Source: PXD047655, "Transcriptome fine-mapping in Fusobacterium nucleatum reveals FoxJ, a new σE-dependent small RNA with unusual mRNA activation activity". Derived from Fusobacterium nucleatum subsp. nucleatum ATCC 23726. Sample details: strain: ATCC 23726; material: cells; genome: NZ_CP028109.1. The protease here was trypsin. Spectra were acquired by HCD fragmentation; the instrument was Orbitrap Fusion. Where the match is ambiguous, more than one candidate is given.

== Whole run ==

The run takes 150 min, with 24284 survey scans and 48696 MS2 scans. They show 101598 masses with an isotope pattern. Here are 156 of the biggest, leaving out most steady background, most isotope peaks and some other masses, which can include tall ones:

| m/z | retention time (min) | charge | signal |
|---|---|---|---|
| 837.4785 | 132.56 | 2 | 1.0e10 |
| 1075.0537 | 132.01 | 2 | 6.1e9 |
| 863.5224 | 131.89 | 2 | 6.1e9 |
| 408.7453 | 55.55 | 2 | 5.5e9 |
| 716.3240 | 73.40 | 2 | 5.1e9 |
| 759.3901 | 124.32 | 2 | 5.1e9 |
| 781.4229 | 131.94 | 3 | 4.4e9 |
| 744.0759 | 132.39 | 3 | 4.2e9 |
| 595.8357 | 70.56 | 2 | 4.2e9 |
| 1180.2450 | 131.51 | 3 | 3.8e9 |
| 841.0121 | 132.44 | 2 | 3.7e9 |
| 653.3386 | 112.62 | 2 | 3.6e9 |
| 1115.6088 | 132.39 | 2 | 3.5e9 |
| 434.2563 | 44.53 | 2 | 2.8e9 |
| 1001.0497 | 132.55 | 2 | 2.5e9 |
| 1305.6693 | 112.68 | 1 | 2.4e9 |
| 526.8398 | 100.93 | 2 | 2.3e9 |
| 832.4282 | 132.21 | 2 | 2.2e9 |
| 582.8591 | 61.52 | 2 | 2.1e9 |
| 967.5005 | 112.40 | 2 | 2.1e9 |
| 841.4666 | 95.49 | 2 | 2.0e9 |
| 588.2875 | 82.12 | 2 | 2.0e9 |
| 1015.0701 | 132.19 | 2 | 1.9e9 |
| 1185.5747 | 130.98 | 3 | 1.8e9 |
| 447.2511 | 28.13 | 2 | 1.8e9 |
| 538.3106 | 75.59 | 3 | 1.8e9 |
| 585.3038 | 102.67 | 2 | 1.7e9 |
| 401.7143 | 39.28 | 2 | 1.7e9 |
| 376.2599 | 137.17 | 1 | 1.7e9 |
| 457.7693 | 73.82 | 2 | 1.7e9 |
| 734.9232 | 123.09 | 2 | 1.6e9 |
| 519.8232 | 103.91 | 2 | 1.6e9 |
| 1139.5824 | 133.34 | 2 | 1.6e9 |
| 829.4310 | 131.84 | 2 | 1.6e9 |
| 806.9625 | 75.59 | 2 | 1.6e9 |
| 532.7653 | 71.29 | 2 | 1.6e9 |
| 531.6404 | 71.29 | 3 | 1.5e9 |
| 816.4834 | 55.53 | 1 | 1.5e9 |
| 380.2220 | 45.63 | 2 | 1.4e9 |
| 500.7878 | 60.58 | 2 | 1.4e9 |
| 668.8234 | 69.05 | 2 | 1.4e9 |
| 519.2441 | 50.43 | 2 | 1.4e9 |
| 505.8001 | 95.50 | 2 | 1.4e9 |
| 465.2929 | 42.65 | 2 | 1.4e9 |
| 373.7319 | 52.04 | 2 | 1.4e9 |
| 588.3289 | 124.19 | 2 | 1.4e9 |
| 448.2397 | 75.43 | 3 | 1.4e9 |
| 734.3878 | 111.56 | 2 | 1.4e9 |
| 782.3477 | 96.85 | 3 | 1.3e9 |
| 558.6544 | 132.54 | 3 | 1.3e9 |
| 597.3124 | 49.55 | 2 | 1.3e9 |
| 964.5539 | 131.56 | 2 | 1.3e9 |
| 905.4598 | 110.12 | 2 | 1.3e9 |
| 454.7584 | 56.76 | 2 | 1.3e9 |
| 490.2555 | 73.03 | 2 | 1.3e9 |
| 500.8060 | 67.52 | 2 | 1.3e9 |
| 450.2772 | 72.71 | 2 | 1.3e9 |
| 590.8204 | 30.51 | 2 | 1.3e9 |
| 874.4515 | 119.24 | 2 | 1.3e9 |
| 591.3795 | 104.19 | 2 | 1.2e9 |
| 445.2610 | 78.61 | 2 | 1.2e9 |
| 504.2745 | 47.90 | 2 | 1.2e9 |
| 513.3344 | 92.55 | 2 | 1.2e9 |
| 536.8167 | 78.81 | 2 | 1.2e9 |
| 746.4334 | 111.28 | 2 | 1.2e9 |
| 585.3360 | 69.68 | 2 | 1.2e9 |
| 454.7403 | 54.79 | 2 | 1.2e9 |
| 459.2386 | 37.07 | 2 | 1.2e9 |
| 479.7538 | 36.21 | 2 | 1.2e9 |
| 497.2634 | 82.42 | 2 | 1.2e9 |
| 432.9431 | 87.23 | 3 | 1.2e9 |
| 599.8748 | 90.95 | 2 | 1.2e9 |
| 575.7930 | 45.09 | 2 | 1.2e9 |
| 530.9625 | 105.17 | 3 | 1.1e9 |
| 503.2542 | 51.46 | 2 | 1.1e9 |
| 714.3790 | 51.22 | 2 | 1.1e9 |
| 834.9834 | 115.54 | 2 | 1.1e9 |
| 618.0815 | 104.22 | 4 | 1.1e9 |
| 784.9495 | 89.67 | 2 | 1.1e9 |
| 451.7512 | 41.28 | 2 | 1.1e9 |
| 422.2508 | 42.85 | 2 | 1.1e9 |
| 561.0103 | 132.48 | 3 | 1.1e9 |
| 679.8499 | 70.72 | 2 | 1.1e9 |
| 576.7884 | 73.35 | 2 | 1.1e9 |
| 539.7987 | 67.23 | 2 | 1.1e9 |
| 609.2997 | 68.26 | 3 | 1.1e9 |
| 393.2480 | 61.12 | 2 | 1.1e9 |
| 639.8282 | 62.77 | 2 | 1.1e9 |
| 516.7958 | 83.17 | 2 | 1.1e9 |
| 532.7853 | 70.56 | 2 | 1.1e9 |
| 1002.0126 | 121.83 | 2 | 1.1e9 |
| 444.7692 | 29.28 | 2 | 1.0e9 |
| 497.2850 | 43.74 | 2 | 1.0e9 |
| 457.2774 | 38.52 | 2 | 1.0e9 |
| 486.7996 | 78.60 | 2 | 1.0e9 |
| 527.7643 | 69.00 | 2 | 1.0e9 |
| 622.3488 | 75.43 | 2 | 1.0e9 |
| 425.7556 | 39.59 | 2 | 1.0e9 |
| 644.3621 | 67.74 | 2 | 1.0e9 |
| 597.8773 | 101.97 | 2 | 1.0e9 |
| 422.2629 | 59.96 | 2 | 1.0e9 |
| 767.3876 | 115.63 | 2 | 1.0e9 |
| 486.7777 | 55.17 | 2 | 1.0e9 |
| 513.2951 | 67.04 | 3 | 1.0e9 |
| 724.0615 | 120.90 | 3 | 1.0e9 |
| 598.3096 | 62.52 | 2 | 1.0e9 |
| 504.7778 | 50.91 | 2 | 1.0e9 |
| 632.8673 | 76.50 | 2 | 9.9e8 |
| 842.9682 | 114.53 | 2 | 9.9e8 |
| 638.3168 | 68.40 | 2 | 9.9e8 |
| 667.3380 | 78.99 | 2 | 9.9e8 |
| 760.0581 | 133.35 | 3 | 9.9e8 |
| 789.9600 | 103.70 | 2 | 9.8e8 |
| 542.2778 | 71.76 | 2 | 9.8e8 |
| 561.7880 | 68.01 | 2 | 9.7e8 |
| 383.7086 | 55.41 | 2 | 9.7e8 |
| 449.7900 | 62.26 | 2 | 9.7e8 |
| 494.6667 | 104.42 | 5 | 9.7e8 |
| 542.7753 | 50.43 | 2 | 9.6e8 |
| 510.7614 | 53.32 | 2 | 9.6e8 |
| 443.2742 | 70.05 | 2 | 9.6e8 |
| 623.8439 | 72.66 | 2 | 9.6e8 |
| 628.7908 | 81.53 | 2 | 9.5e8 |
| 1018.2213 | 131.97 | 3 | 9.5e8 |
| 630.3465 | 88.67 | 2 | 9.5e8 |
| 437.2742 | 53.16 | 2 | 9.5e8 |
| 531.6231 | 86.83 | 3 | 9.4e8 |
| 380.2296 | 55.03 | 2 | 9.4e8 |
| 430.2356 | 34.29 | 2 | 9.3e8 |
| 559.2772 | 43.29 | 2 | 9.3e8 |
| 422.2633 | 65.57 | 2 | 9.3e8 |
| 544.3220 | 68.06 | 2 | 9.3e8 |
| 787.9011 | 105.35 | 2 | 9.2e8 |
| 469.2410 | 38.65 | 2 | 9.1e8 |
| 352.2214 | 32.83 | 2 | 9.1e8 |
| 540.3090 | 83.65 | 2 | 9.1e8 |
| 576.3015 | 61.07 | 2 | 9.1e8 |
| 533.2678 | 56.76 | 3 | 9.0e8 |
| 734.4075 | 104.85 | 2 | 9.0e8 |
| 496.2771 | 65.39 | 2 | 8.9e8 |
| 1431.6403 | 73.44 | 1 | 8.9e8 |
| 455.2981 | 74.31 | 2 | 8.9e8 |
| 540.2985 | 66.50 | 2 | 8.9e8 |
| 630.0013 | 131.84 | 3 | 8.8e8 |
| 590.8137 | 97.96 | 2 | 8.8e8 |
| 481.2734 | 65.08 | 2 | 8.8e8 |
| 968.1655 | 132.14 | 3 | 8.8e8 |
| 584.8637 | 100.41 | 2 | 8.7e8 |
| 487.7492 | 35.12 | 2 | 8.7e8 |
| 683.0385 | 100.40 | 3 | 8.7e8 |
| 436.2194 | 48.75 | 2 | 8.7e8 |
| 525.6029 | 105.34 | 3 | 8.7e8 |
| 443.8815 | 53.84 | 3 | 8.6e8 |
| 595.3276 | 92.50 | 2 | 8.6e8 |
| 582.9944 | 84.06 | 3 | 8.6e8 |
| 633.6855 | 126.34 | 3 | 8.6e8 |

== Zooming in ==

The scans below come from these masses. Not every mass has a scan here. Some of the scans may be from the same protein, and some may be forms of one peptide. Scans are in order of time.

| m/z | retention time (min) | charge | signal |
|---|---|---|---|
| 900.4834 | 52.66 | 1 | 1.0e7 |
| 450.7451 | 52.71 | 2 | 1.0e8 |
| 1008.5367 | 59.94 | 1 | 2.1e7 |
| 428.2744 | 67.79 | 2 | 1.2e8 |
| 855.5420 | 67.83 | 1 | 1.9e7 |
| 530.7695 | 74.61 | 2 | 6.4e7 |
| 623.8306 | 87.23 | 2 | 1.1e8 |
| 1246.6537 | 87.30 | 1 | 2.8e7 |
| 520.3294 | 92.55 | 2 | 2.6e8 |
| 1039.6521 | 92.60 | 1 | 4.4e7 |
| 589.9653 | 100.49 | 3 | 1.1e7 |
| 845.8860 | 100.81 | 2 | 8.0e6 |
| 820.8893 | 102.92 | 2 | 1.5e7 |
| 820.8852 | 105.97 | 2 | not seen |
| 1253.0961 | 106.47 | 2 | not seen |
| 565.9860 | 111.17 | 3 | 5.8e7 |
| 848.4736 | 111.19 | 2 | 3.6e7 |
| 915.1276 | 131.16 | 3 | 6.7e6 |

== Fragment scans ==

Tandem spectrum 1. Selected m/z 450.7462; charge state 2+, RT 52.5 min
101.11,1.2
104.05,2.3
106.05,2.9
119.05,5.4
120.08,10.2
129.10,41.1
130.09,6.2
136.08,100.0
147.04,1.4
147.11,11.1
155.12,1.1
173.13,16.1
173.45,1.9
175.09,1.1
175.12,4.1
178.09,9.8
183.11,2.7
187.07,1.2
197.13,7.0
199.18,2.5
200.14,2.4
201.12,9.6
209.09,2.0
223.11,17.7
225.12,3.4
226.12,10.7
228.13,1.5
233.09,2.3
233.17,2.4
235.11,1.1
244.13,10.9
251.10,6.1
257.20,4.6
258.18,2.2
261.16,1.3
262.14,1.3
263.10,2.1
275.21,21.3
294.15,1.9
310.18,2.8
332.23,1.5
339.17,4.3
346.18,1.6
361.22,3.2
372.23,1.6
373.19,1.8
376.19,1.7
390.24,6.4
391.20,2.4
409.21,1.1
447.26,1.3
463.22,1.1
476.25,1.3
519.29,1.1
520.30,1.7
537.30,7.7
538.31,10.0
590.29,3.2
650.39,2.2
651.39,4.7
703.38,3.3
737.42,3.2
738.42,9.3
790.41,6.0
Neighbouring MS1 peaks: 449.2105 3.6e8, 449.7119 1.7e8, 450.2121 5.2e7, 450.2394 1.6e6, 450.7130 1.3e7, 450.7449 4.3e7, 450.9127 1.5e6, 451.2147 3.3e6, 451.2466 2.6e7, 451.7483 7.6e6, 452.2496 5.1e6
Annotation: 101.11 imm K, 120.08 imm F, 129.10 y1-H2O, 130.09 y1-NH3, 136.08 imm Y, 147.11 y1, 173.13 SI-CO internal, 183.11 SI-H2O internal, 201.12 SI internal, 223.11 a2, 233.09 b2-H2O, 233.17 IF-CO internal, 235.11 FD-CO internal, 244.13 DK internal, 251.10 b2, 257.20 y2-H2O, 258.18 y2-NH3, 261.16 IF internal, 263.10 FD internal, 275.21 y2, 346.18 b3-H2O, 372.23 y3-H2O, 376.19 IFD internal, 390.24 y3, 391.20 FDK internal, 463.22 SIFD internal, 519.29 y4-H2O, 537.30 y4, 650.39 y5, 737.42 y6
Proposed peptide: YSIFDKK
Conf.: 99%
Source protein: Cytidylyltransferase (spsF, D5RFG0)

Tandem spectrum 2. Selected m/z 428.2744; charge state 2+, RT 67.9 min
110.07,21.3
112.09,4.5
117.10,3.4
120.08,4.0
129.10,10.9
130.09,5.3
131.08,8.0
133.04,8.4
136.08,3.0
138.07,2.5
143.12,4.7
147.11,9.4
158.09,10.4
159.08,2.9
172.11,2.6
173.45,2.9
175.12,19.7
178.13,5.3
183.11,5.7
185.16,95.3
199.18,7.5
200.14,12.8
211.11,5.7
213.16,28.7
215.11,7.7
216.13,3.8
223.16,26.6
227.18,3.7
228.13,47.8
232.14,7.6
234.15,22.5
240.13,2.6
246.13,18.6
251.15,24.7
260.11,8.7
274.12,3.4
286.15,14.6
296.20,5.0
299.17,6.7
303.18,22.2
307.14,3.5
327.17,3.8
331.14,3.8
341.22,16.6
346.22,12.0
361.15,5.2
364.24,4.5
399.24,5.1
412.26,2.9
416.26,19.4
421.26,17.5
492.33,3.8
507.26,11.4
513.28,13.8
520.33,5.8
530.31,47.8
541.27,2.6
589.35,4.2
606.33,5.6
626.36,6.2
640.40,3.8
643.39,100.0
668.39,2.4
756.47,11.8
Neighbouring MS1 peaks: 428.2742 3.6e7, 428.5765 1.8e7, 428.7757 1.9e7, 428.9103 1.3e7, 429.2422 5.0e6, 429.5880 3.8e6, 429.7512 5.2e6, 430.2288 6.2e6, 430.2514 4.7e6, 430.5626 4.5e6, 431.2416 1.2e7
Annotation: 112.09 imm R-NH3, 158.09 y1-NH3, 175.12 y1, 185.16 a2, 199.18 IL-CO internal, 200.14 LN-CO internal, 213.16 b2, 215.11 y2-NH3, 227.18 IL internal, 228.13 LN internal, 232.14 y2, 286.15 y3-NH3, 299.17 NIA internal, 303.18 y3, 341.22 ILN internal, 399.24 y4-NH3, 412.26 LNIA internal, 416.26 y4, 513.28 y5-NH3, 530.31 y5, 626.36 y6-NH3, 643.39 y6, 756.47 y7
Proposed peptide: VILNIAGR
Conf.: 99%
Source protein: Cytidylyltransferase (spsF, D5RFG0)
Probable second peptide in the scan: HLLGVSAVC(cam)ISK (3+, m/z 428.58): 147.11 y1, 234.15 y2, 251.15 b2, 364.24 b3, 421.26 b4, 507.26 y4, 520.33 b5, 606.33 y5

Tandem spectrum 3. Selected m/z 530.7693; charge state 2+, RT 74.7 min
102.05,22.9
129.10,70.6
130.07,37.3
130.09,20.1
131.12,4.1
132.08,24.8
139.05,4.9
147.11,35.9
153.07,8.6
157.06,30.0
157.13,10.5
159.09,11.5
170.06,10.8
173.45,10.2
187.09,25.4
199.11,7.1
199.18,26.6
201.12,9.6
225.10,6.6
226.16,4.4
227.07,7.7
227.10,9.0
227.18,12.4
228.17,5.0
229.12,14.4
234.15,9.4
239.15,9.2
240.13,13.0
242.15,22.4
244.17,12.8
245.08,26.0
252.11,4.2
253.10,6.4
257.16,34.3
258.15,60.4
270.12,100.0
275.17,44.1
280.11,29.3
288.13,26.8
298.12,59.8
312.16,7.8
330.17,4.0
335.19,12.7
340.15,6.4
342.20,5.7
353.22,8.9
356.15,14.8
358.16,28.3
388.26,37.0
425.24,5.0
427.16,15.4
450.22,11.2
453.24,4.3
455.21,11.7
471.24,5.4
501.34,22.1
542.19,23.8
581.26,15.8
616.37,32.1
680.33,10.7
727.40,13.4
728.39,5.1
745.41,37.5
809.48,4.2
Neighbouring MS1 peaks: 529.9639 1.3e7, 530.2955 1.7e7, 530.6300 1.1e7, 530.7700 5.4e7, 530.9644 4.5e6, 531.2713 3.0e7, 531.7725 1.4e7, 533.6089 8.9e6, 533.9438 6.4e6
Annotation: 102.05 a1, 129.10 y1-H2O, 130.09 y1-NH3, 147.11 y1, 159.09 imm W, 257.16 y2-H2O, 258.15 y2-NH3, 275.17 y2, 288.13 a2, 298.12 b2-H2O, 340.15 EDI-H2O internal, 342.20 DII internal, 358.16 EDI internal, 388.26 y3, 427.16 b3-H2O, 471.24 EDII internal, 501.34 y4, 542.19 b4-H2O, 616.37 y5, 727.40 y6-H2O, 728.39 y6-NH3, 745.41 y6
Proposed peptide: EWEDIIQK
Conf.: 99%
Source protein: Cytidylyltransferase (spsF, D5RFG0)

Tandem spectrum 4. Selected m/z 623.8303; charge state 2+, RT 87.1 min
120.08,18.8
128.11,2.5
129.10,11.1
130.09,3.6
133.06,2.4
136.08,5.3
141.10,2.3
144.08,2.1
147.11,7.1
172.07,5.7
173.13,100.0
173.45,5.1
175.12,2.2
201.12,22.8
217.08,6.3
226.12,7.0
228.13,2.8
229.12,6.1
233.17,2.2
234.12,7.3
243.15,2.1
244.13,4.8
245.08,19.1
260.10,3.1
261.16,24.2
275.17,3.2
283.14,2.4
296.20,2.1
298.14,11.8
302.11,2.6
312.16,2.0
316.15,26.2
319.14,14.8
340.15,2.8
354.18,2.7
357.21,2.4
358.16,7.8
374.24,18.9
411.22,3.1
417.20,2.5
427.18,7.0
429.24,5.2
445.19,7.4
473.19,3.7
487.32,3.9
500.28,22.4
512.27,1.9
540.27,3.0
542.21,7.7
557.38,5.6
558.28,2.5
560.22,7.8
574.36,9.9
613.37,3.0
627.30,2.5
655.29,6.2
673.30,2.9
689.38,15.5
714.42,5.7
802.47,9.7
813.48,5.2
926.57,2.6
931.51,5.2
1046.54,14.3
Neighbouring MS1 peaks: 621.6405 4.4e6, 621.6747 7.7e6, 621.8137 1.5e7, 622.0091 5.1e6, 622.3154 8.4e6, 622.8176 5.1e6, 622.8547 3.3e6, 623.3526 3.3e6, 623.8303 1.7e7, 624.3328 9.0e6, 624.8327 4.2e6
Annotation: 129.10 y1-H2O, 130.09 y1-NH3, 147.11 y1, 173.13 a2, 201.12 b2, 217.08 DE-CO internal, 228.13 IN internal, 229.12 LD internal, 243.15 y2-H2O, 244.13 y2-NH3, 245.08 DE internal, 261.16 y2, 298.14 b3-H2O, 316.15 b3, 340.15 LDE-H2O internal, 357.21 y3-NH3, 358.16 LDE internal, 374.24 y3, 417.20 a4, 427.18 b4-H2O, 429.24 IDSI internal, 445.19 b4, 473.19 DEID internal, 487.32 y4, 540.27 b5-H2O, 558.28 b5, 574.36 y5, 655.29 b6-H2O, 673.30 b6, 689.38 y6, 802.47 y7, 931.51 y8, 1046.54 y9
Proposed peptide: SLDEIDSIINK
Conf.: 99%
Source protein: Cytidylyltransferase (spsF, D5RFG0)

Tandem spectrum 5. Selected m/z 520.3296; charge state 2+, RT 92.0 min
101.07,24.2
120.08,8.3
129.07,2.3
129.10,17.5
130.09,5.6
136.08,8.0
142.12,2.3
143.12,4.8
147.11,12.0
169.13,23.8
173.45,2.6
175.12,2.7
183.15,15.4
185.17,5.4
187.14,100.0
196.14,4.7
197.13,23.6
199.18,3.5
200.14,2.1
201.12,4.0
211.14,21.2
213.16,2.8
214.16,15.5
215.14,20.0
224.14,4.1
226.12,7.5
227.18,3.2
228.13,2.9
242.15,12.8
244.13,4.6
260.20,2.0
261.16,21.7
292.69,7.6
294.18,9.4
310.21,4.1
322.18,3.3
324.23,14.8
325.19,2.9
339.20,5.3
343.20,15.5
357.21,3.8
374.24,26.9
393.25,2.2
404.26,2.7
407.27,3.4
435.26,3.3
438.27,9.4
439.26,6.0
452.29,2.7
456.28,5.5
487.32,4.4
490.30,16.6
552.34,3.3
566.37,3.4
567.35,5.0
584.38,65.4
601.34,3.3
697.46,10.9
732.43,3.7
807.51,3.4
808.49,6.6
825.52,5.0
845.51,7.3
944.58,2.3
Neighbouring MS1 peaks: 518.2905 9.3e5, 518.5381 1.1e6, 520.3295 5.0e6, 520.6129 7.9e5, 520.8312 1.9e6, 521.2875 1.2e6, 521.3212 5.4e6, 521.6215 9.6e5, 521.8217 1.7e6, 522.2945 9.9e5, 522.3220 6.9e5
Annotation: 101.07 imm Q, 129.10 y1-H2O, 130.09 y1-NH3, 147.11 y1, 183.15 IP-CO internal, 187.14 a2, 197.13 b2-H2O, 199.18 IL-CO internal, 200.14 LN-CO internal, 211.14 IP internal, 214.16 LQ-CO internal, 215.14 b2, 227.18 IL internal, 228.13 LN internal, 242.15 LQ internal, 244.13 y2-NH3, 261.16 y2, 292.69 y5^2, 324.23 IPI internal, 325.19 b3-H2O, 339.20 QIP internal, 343.20 b3, 357.21 y3-NH3, 374.24 y3, 438.27 b4-H2O, 439.26 b4-NH3, 452.29 LQIP internal, 456.28 b4, 487.32 y4, 567.35 y5-NH3, 584.38 y5, 697.46 y6, 808.49 y7-NH3, 825.52 y7
Proposed peptide: TLQIPILNK
Conf.: 99%
Source protein: Cytidylyltransferase (spsF, D5RFG0)

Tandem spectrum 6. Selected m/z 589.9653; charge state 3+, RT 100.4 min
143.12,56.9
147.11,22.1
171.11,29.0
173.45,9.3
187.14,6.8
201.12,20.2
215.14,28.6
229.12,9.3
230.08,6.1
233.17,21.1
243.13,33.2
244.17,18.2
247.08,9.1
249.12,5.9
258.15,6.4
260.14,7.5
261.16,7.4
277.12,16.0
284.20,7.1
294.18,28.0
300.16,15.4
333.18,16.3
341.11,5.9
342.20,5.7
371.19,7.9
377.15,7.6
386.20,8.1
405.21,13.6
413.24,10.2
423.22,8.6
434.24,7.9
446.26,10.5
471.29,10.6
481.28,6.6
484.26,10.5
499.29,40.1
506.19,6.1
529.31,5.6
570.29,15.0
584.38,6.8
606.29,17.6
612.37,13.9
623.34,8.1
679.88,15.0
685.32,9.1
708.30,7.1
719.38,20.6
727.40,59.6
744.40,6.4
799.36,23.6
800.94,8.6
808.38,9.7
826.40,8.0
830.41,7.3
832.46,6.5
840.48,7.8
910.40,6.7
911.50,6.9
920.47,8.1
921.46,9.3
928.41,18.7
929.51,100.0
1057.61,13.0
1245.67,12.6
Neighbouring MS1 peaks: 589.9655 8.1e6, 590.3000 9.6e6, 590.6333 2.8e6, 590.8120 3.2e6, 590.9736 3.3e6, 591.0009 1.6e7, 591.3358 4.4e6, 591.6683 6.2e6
Annotation: 147.11 y1, 294.18 y2, 300.16 GEL internal, 342.20 LID internal, 371.19 AGEL internal, 377.15 NDF internal, 386.20 b4, 405.21 y3-H2O, 413.24 GELI internal, 423.22 y3, 471.29 a5, 481.28 b5-H2O, 499.29 b5, 506.19 ENDF internal, 570.29 y4, 584.38 a6, 612.37 b6, 685.32 y5, 727.40 b7, 799.36 y6, 840.48 b8, 910.40 y7-H2O, 928.41 y7
Proposed peptide: KAGELIDIENDFEFK
Conf.: 99%
Source protein: Cytidylyltransferase (spsF, D5RFG0)

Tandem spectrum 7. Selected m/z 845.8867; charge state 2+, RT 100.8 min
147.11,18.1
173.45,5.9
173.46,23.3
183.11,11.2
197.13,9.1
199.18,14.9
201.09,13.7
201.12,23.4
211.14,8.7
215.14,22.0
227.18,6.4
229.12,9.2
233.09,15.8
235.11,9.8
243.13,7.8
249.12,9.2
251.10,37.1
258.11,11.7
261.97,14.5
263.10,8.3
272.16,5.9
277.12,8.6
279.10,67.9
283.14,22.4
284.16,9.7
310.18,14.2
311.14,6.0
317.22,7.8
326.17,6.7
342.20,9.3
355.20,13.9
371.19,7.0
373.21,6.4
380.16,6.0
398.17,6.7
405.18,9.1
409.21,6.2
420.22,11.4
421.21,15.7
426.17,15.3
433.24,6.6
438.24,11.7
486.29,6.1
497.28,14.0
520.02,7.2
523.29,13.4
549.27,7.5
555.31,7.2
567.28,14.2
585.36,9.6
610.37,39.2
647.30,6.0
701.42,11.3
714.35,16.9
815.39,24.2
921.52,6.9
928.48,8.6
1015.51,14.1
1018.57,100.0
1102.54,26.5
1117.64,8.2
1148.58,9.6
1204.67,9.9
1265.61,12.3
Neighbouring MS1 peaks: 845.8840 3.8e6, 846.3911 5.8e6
Annotation: 147.11 y1, 251.10 a2, 279.10 b2, 310.18 y2, 398.17 a3, 405.18 FEQ internal, 420.22 y3-H2O, 421.21 y3-NH3, 426.17 b3, 438.24 y3, 549.27 y4-H2O, 567.28 y4, 714.35 y5, 815.39 y6, 928.48 y7, 1015.51 y8, 1102.54 y9, 1265.61 y10
Proposed peptide: YDFYSSLTFEQYK
Conf.: 99%
Source protein: Cytidylyltransferase (spsF, D5RFG0)

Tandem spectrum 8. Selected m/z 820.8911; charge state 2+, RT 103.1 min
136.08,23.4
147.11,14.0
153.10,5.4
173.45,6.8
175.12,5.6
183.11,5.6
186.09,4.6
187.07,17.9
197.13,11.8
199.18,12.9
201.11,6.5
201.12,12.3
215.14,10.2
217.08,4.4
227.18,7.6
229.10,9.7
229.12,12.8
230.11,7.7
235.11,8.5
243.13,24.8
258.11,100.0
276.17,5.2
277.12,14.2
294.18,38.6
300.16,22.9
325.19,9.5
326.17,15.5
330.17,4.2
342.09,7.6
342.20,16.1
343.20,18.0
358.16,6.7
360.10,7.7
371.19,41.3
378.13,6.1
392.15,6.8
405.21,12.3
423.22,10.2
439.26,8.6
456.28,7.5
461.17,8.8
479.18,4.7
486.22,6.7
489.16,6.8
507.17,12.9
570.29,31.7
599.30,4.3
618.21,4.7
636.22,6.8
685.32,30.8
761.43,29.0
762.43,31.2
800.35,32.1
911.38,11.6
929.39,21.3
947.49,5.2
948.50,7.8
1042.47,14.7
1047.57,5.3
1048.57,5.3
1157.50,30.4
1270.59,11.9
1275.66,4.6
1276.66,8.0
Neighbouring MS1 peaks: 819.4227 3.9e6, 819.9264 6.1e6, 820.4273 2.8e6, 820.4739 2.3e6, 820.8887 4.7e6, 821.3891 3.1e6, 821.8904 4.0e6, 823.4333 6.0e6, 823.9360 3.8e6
Relative to scan 6, the neutral mass is about 127.11 Da lighter. The peaks in common include scan 6's y1, y2, y3, y4 and y5.
Annotation: 147.11 y1, 187.07 GE internal, 199.18 LI-CO internal, 201.12 ID-CO internal, 215.14 EL-CO internal, 227.18 LI internal, 229.12 ID internal, 230.11 a3, 243.13 EL internal, 258.11 b3, 276.17 y2-H2O, 277.12 FE internal, 294.18 y2, 300.16 GEL internal, 342.09 EN(deam)D-H2O internal, 342.20 LID internal, 343.20 a4, 358.16 DIE internal, 360.10 EN(deam)D internal, 371.19 b4, 378.13 N(deam)DF internal, 392.15 DFE internal, 405.21 y3-H2O, 423.22 y3, 507.17 EN(deam)DF internal, 570.29 y4, 599.30 b6, 685.32 y5, 800.35 y6, 911.38 y7-H2O, 929.39 y7, 1042.47 y8, 1157.50 y9, 1270.59 y10
Proposed peptide: AGELIDIEN(deam)DFEFK
Conf.: 99%
Source protein: Cytidylyltransferase (spsF, D5RFG0)

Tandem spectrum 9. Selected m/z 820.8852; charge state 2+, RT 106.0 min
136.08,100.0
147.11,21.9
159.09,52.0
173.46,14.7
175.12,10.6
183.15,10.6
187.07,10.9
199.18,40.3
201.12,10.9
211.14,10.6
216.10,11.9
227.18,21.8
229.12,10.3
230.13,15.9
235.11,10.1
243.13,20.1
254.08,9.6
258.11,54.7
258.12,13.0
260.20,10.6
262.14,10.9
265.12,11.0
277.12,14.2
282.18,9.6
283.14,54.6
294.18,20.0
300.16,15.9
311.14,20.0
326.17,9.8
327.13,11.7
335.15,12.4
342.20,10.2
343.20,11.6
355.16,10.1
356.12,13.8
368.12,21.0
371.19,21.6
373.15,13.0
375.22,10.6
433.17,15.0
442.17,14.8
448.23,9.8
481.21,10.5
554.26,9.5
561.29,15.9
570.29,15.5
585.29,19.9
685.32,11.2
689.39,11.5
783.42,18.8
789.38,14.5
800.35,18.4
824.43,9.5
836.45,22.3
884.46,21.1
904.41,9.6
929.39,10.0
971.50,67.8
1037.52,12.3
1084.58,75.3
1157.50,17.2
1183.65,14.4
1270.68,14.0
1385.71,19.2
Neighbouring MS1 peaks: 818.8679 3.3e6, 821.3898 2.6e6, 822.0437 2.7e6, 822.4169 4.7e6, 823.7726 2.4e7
The same precursor as scan 8, but 3 min later. Shared peaks include scan 8's b4, y1, y2, y4, y5, y6, y7 and y9.
Annotation: 147.11 y1, 258.11 b3, 294.18 y2, 343.20 a4, 371.19 b4, 570.29 y4, 685.32 y5, 800.35 y6, 929.39 y7, 1157.50 y9
Proposed peptide: AGELIDIEN(deam)DFEFK
Conf.: 99%
Source protein: Cytidylyltransferase (spsF, D5RFG0)

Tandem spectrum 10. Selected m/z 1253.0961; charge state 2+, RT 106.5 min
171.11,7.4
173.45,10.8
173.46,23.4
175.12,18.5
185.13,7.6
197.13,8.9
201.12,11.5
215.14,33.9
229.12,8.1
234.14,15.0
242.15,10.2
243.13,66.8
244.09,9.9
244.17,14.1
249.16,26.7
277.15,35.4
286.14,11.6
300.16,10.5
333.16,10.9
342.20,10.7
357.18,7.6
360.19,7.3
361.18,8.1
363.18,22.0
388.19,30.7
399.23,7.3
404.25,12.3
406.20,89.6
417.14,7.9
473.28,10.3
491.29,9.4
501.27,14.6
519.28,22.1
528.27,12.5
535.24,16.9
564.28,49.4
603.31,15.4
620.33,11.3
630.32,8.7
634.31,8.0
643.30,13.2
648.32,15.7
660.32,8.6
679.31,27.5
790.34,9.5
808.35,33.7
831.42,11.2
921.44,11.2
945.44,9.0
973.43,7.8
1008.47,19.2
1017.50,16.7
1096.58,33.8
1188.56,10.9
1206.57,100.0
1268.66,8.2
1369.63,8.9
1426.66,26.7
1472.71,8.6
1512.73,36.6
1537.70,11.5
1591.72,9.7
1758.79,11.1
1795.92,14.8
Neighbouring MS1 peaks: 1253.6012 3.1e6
Annotation: 171.11 GI internal, 201.12 SI internal, 215.14 a2, 229.12 EV internal, 234.14 y2, 243.13 b2, 249.16 IY-CO internal, 277.15 IY internal, 286.14 EVG internal, 333.16 GFQ internal, 342.20 LEV internal, 388.19 b3-H2O, 399.23 LEVG internal, 404.25 y4, 406.20 b3, 491.29 a4, 501.27 b4-H2O, 519.28 b4, 528.27 PTSIE internal, 564.28 y5, 620.33 a5, 630.32 b5-H2O, 643.30 PTSIED internal, 648.32 b5, 679.31 y6, 790.34 y7-H2O, 808.35 y7, 921.44 y8, 1008.47 y9, 1206.57 y11, 1369.63 y12, 1426.66 y13, 1537.70 y14-NH3, 1758.79 y16
Proposed peptide: EIYLEVGFQGYPTSIEDC(cam)GISK
Conf.: 99%
Source protein: Cytidylyltransferase (spsF, D5RFG0)

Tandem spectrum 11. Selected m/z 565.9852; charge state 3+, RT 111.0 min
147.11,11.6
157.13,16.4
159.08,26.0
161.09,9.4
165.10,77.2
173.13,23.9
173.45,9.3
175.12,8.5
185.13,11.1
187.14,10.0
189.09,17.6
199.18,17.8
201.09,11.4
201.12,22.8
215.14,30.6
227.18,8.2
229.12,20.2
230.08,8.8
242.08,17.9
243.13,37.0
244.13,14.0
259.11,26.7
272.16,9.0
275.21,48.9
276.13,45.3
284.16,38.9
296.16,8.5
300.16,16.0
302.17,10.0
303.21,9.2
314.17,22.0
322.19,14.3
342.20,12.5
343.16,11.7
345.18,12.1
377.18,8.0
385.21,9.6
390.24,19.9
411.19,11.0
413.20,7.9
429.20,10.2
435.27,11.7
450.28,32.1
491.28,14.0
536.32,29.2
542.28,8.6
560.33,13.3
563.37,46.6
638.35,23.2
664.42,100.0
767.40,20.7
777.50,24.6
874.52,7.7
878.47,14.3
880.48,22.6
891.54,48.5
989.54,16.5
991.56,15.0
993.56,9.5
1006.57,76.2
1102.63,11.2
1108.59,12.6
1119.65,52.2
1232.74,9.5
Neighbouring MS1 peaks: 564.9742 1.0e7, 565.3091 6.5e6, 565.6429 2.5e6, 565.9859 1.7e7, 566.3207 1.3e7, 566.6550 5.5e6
Annotation: 147.11 y1, 259.11 b2-NH3, 276.13 b2, 284.16 TSI-H2O internal, 302.17 TSI internal, 303.21 y2, 342.20 ILD internal, 343.16 LDN internal, 377.18 b3, 450.28 y3, 560.33 y9^2, 563.37 y4, 664.42 y5, 777.50 y6, 874.52 y7-NH3, 891.54 y7, 989.54 y8-NH3, 1006.57 y8, 1102.63 y9-NH3, 1119.65 y9, 1232.74 y10
Proposed peptide: FQTSILDNLTIFRK
Conf.: 99%
Source protein: Cytidylyltransferase (spsF, D5RFG0)

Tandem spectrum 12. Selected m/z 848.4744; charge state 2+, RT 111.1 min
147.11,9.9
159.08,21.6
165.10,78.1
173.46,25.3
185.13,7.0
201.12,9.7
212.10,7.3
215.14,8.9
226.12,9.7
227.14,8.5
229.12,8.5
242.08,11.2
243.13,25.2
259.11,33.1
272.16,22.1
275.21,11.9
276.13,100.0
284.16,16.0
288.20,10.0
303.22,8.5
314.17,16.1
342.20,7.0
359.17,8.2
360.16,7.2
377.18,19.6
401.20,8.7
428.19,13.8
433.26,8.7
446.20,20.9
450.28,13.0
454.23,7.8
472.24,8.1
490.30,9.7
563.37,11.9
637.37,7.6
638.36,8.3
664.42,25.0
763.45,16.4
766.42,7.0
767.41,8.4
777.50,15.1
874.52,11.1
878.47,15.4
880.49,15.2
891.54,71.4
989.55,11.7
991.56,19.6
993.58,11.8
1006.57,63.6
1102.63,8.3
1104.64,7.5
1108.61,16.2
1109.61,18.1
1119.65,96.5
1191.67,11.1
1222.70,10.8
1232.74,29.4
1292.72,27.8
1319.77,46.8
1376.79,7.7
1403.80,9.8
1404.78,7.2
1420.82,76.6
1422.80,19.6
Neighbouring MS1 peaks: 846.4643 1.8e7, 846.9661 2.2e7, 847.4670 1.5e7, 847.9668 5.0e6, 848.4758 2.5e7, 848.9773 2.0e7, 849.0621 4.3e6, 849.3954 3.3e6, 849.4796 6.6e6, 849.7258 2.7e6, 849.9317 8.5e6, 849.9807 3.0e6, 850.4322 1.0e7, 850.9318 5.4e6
The same neutral mass as scan 11, in a different charge state and at about the same time. The peaks in common include scan 11's y3, y4, y5, y6, y7, y8, y9 and y10.
Annotation: 147.11 y1, 201.12 SI internal, 215.14 LT internal, 229.12 LD internal, 259.11 b2-NH3, 276.13 b2, 303.22 y2, 342.20 ILD internal, 359.17 b3-H2O, 360.16 b3-NH3, 377.18 b3, 433.26 y3-NH3, 446.20 b4-H2O, 450.28 y3, 563.37 y4, 664.42 y5, 766.42 b13-H2O^2, 777.50 y6, 874.52 y7-NH3, 891.54 y7, 989.55 y8-NH3, 1006.57 y8, 1102.63 y9-NH3, 1119.65 y9, 1232.74 y10, 1319.77 y11, 1403.80 y12-NH3, 1420.82 y12
Proposed peptide: FQTSILDNLTIFRK
Conf.: 99%
Source protein: Cytidylyltransferase (spsF, D5RFG0)

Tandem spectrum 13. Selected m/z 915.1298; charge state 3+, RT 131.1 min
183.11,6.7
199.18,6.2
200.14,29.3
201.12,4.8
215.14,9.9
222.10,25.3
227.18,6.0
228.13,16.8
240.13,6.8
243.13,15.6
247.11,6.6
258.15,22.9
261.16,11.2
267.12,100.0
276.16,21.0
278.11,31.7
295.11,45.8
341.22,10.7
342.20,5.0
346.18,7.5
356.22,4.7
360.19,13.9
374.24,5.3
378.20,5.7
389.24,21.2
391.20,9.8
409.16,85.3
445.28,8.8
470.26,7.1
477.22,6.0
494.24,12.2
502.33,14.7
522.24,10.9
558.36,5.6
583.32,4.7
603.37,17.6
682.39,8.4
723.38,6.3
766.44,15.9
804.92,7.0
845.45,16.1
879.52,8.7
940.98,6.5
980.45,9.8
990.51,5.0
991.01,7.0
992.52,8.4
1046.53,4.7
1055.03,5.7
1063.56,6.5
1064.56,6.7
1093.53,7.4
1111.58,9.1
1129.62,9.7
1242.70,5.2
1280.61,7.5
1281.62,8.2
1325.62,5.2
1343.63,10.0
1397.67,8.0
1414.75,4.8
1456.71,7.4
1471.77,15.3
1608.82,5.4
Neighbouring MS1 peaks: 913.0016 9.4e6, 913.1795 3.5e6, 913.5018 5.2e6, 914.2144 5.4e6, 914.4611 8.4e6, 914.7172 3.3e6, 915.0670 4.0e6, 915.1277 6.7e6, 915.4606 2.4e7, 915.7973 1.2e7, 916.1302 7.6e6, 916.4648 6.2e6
Annotation: 183.11 IS-H2O internal, 199.18 IL-CO internal, 200.14 NI-CO internal, 201.12 IS internal, 215.14 TL internal, 227.18 IL internal, 228.13 NI internal, 243.13 LE internal, 258.15 y2-H2O, 267.12 a2, 276.16 y2, 278.11 YN internal, 295.11 b2, 341.22 NIL internal, 342.20 LEV internal, 356.22 ILE internal, 360.19 LYT-H2O internal, 378.20 LYT internal, 389.24 y3, 391.20 YNI internal, 409.16 b3, 470.26 NILE internal, 494.24 a4, 502.33 y4, 522.24 b4, 603.37 y5, 766.44 y6, 804.92 y14^2, 879.52 y7, 940.98 y17^2, 990.51 y18^2, 991.01 y18^2+i, 1046.53 y19-NH3^2, 1055.03 y19^2, 1111.58 y20^2, 1129.62 y9, 1242.70 y10, 1414.75 y12, 1471.77 y13, 1608.82 y14
Proposed peptide: MYNILEVANSHGGDISYLYTLIEK
Conf.: 99%
Source protein: Cytidylyltransferase (spsF, D5RFG0)

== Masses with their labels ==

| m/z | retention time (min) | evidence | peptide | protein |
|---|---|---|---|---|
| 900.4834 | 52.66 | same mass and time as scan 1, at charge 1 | YSIFDKK | spsF |
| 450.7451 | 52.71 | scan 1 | YSIFDKK | spsF |
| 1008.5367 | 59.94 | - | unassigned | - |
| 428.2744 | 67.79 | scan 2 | VILNIAGR | spsF |
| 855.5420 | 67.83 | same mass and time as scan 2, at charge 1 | VILNIAGR | spsF |
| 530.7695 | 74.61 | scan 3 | EWEDIIQK | spsF |
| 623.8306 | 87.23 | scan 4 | SLDEIDSIINK | spsF |
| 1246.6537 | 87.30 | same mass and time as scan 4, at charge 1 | SLDEIDSIINK | spsF |
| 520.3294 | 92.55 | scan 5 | TLQIPILNK | spsF |
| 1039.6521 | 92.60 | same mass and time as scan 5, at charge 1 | TLQIPILNK | spsF |
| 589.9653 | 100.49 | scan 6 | KAGELIDIENDFEFK | spsF |
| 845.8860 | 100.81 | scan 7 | YDFYSSLTFEQYK | spsF |
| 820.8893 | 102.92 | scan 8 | AGELIDIEN(deam)DFEFK | spsF |
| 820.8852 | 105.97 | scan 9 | AGELIDIEN(deam)DFEFK | spsF |
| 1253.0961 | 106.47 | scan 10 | EIYLEVGFQGYPTSIEDC(cam)GISK | spsF |
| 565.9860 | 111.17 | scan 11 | FQTSILDNLTIFRK | spsF |
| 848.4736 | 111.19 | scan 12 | FQTSILDNLTIFRK | spsF |
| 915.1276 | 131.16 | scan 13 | MYNILEVANSHGGDISYLYTLIEK | spsF |

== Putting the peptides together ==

- Scans 1, 2, 3, 4, 5, 6, 7, 8, 9, 10, 11, 12 and 13: 11 peptides of Cytidylyltransferase (spsF, D5RFG0). These scans cover residues 3-33, 68-75, 107-120, 131-149, 157-178, 232-244, 273-281 and 284-298 of its 595 residues.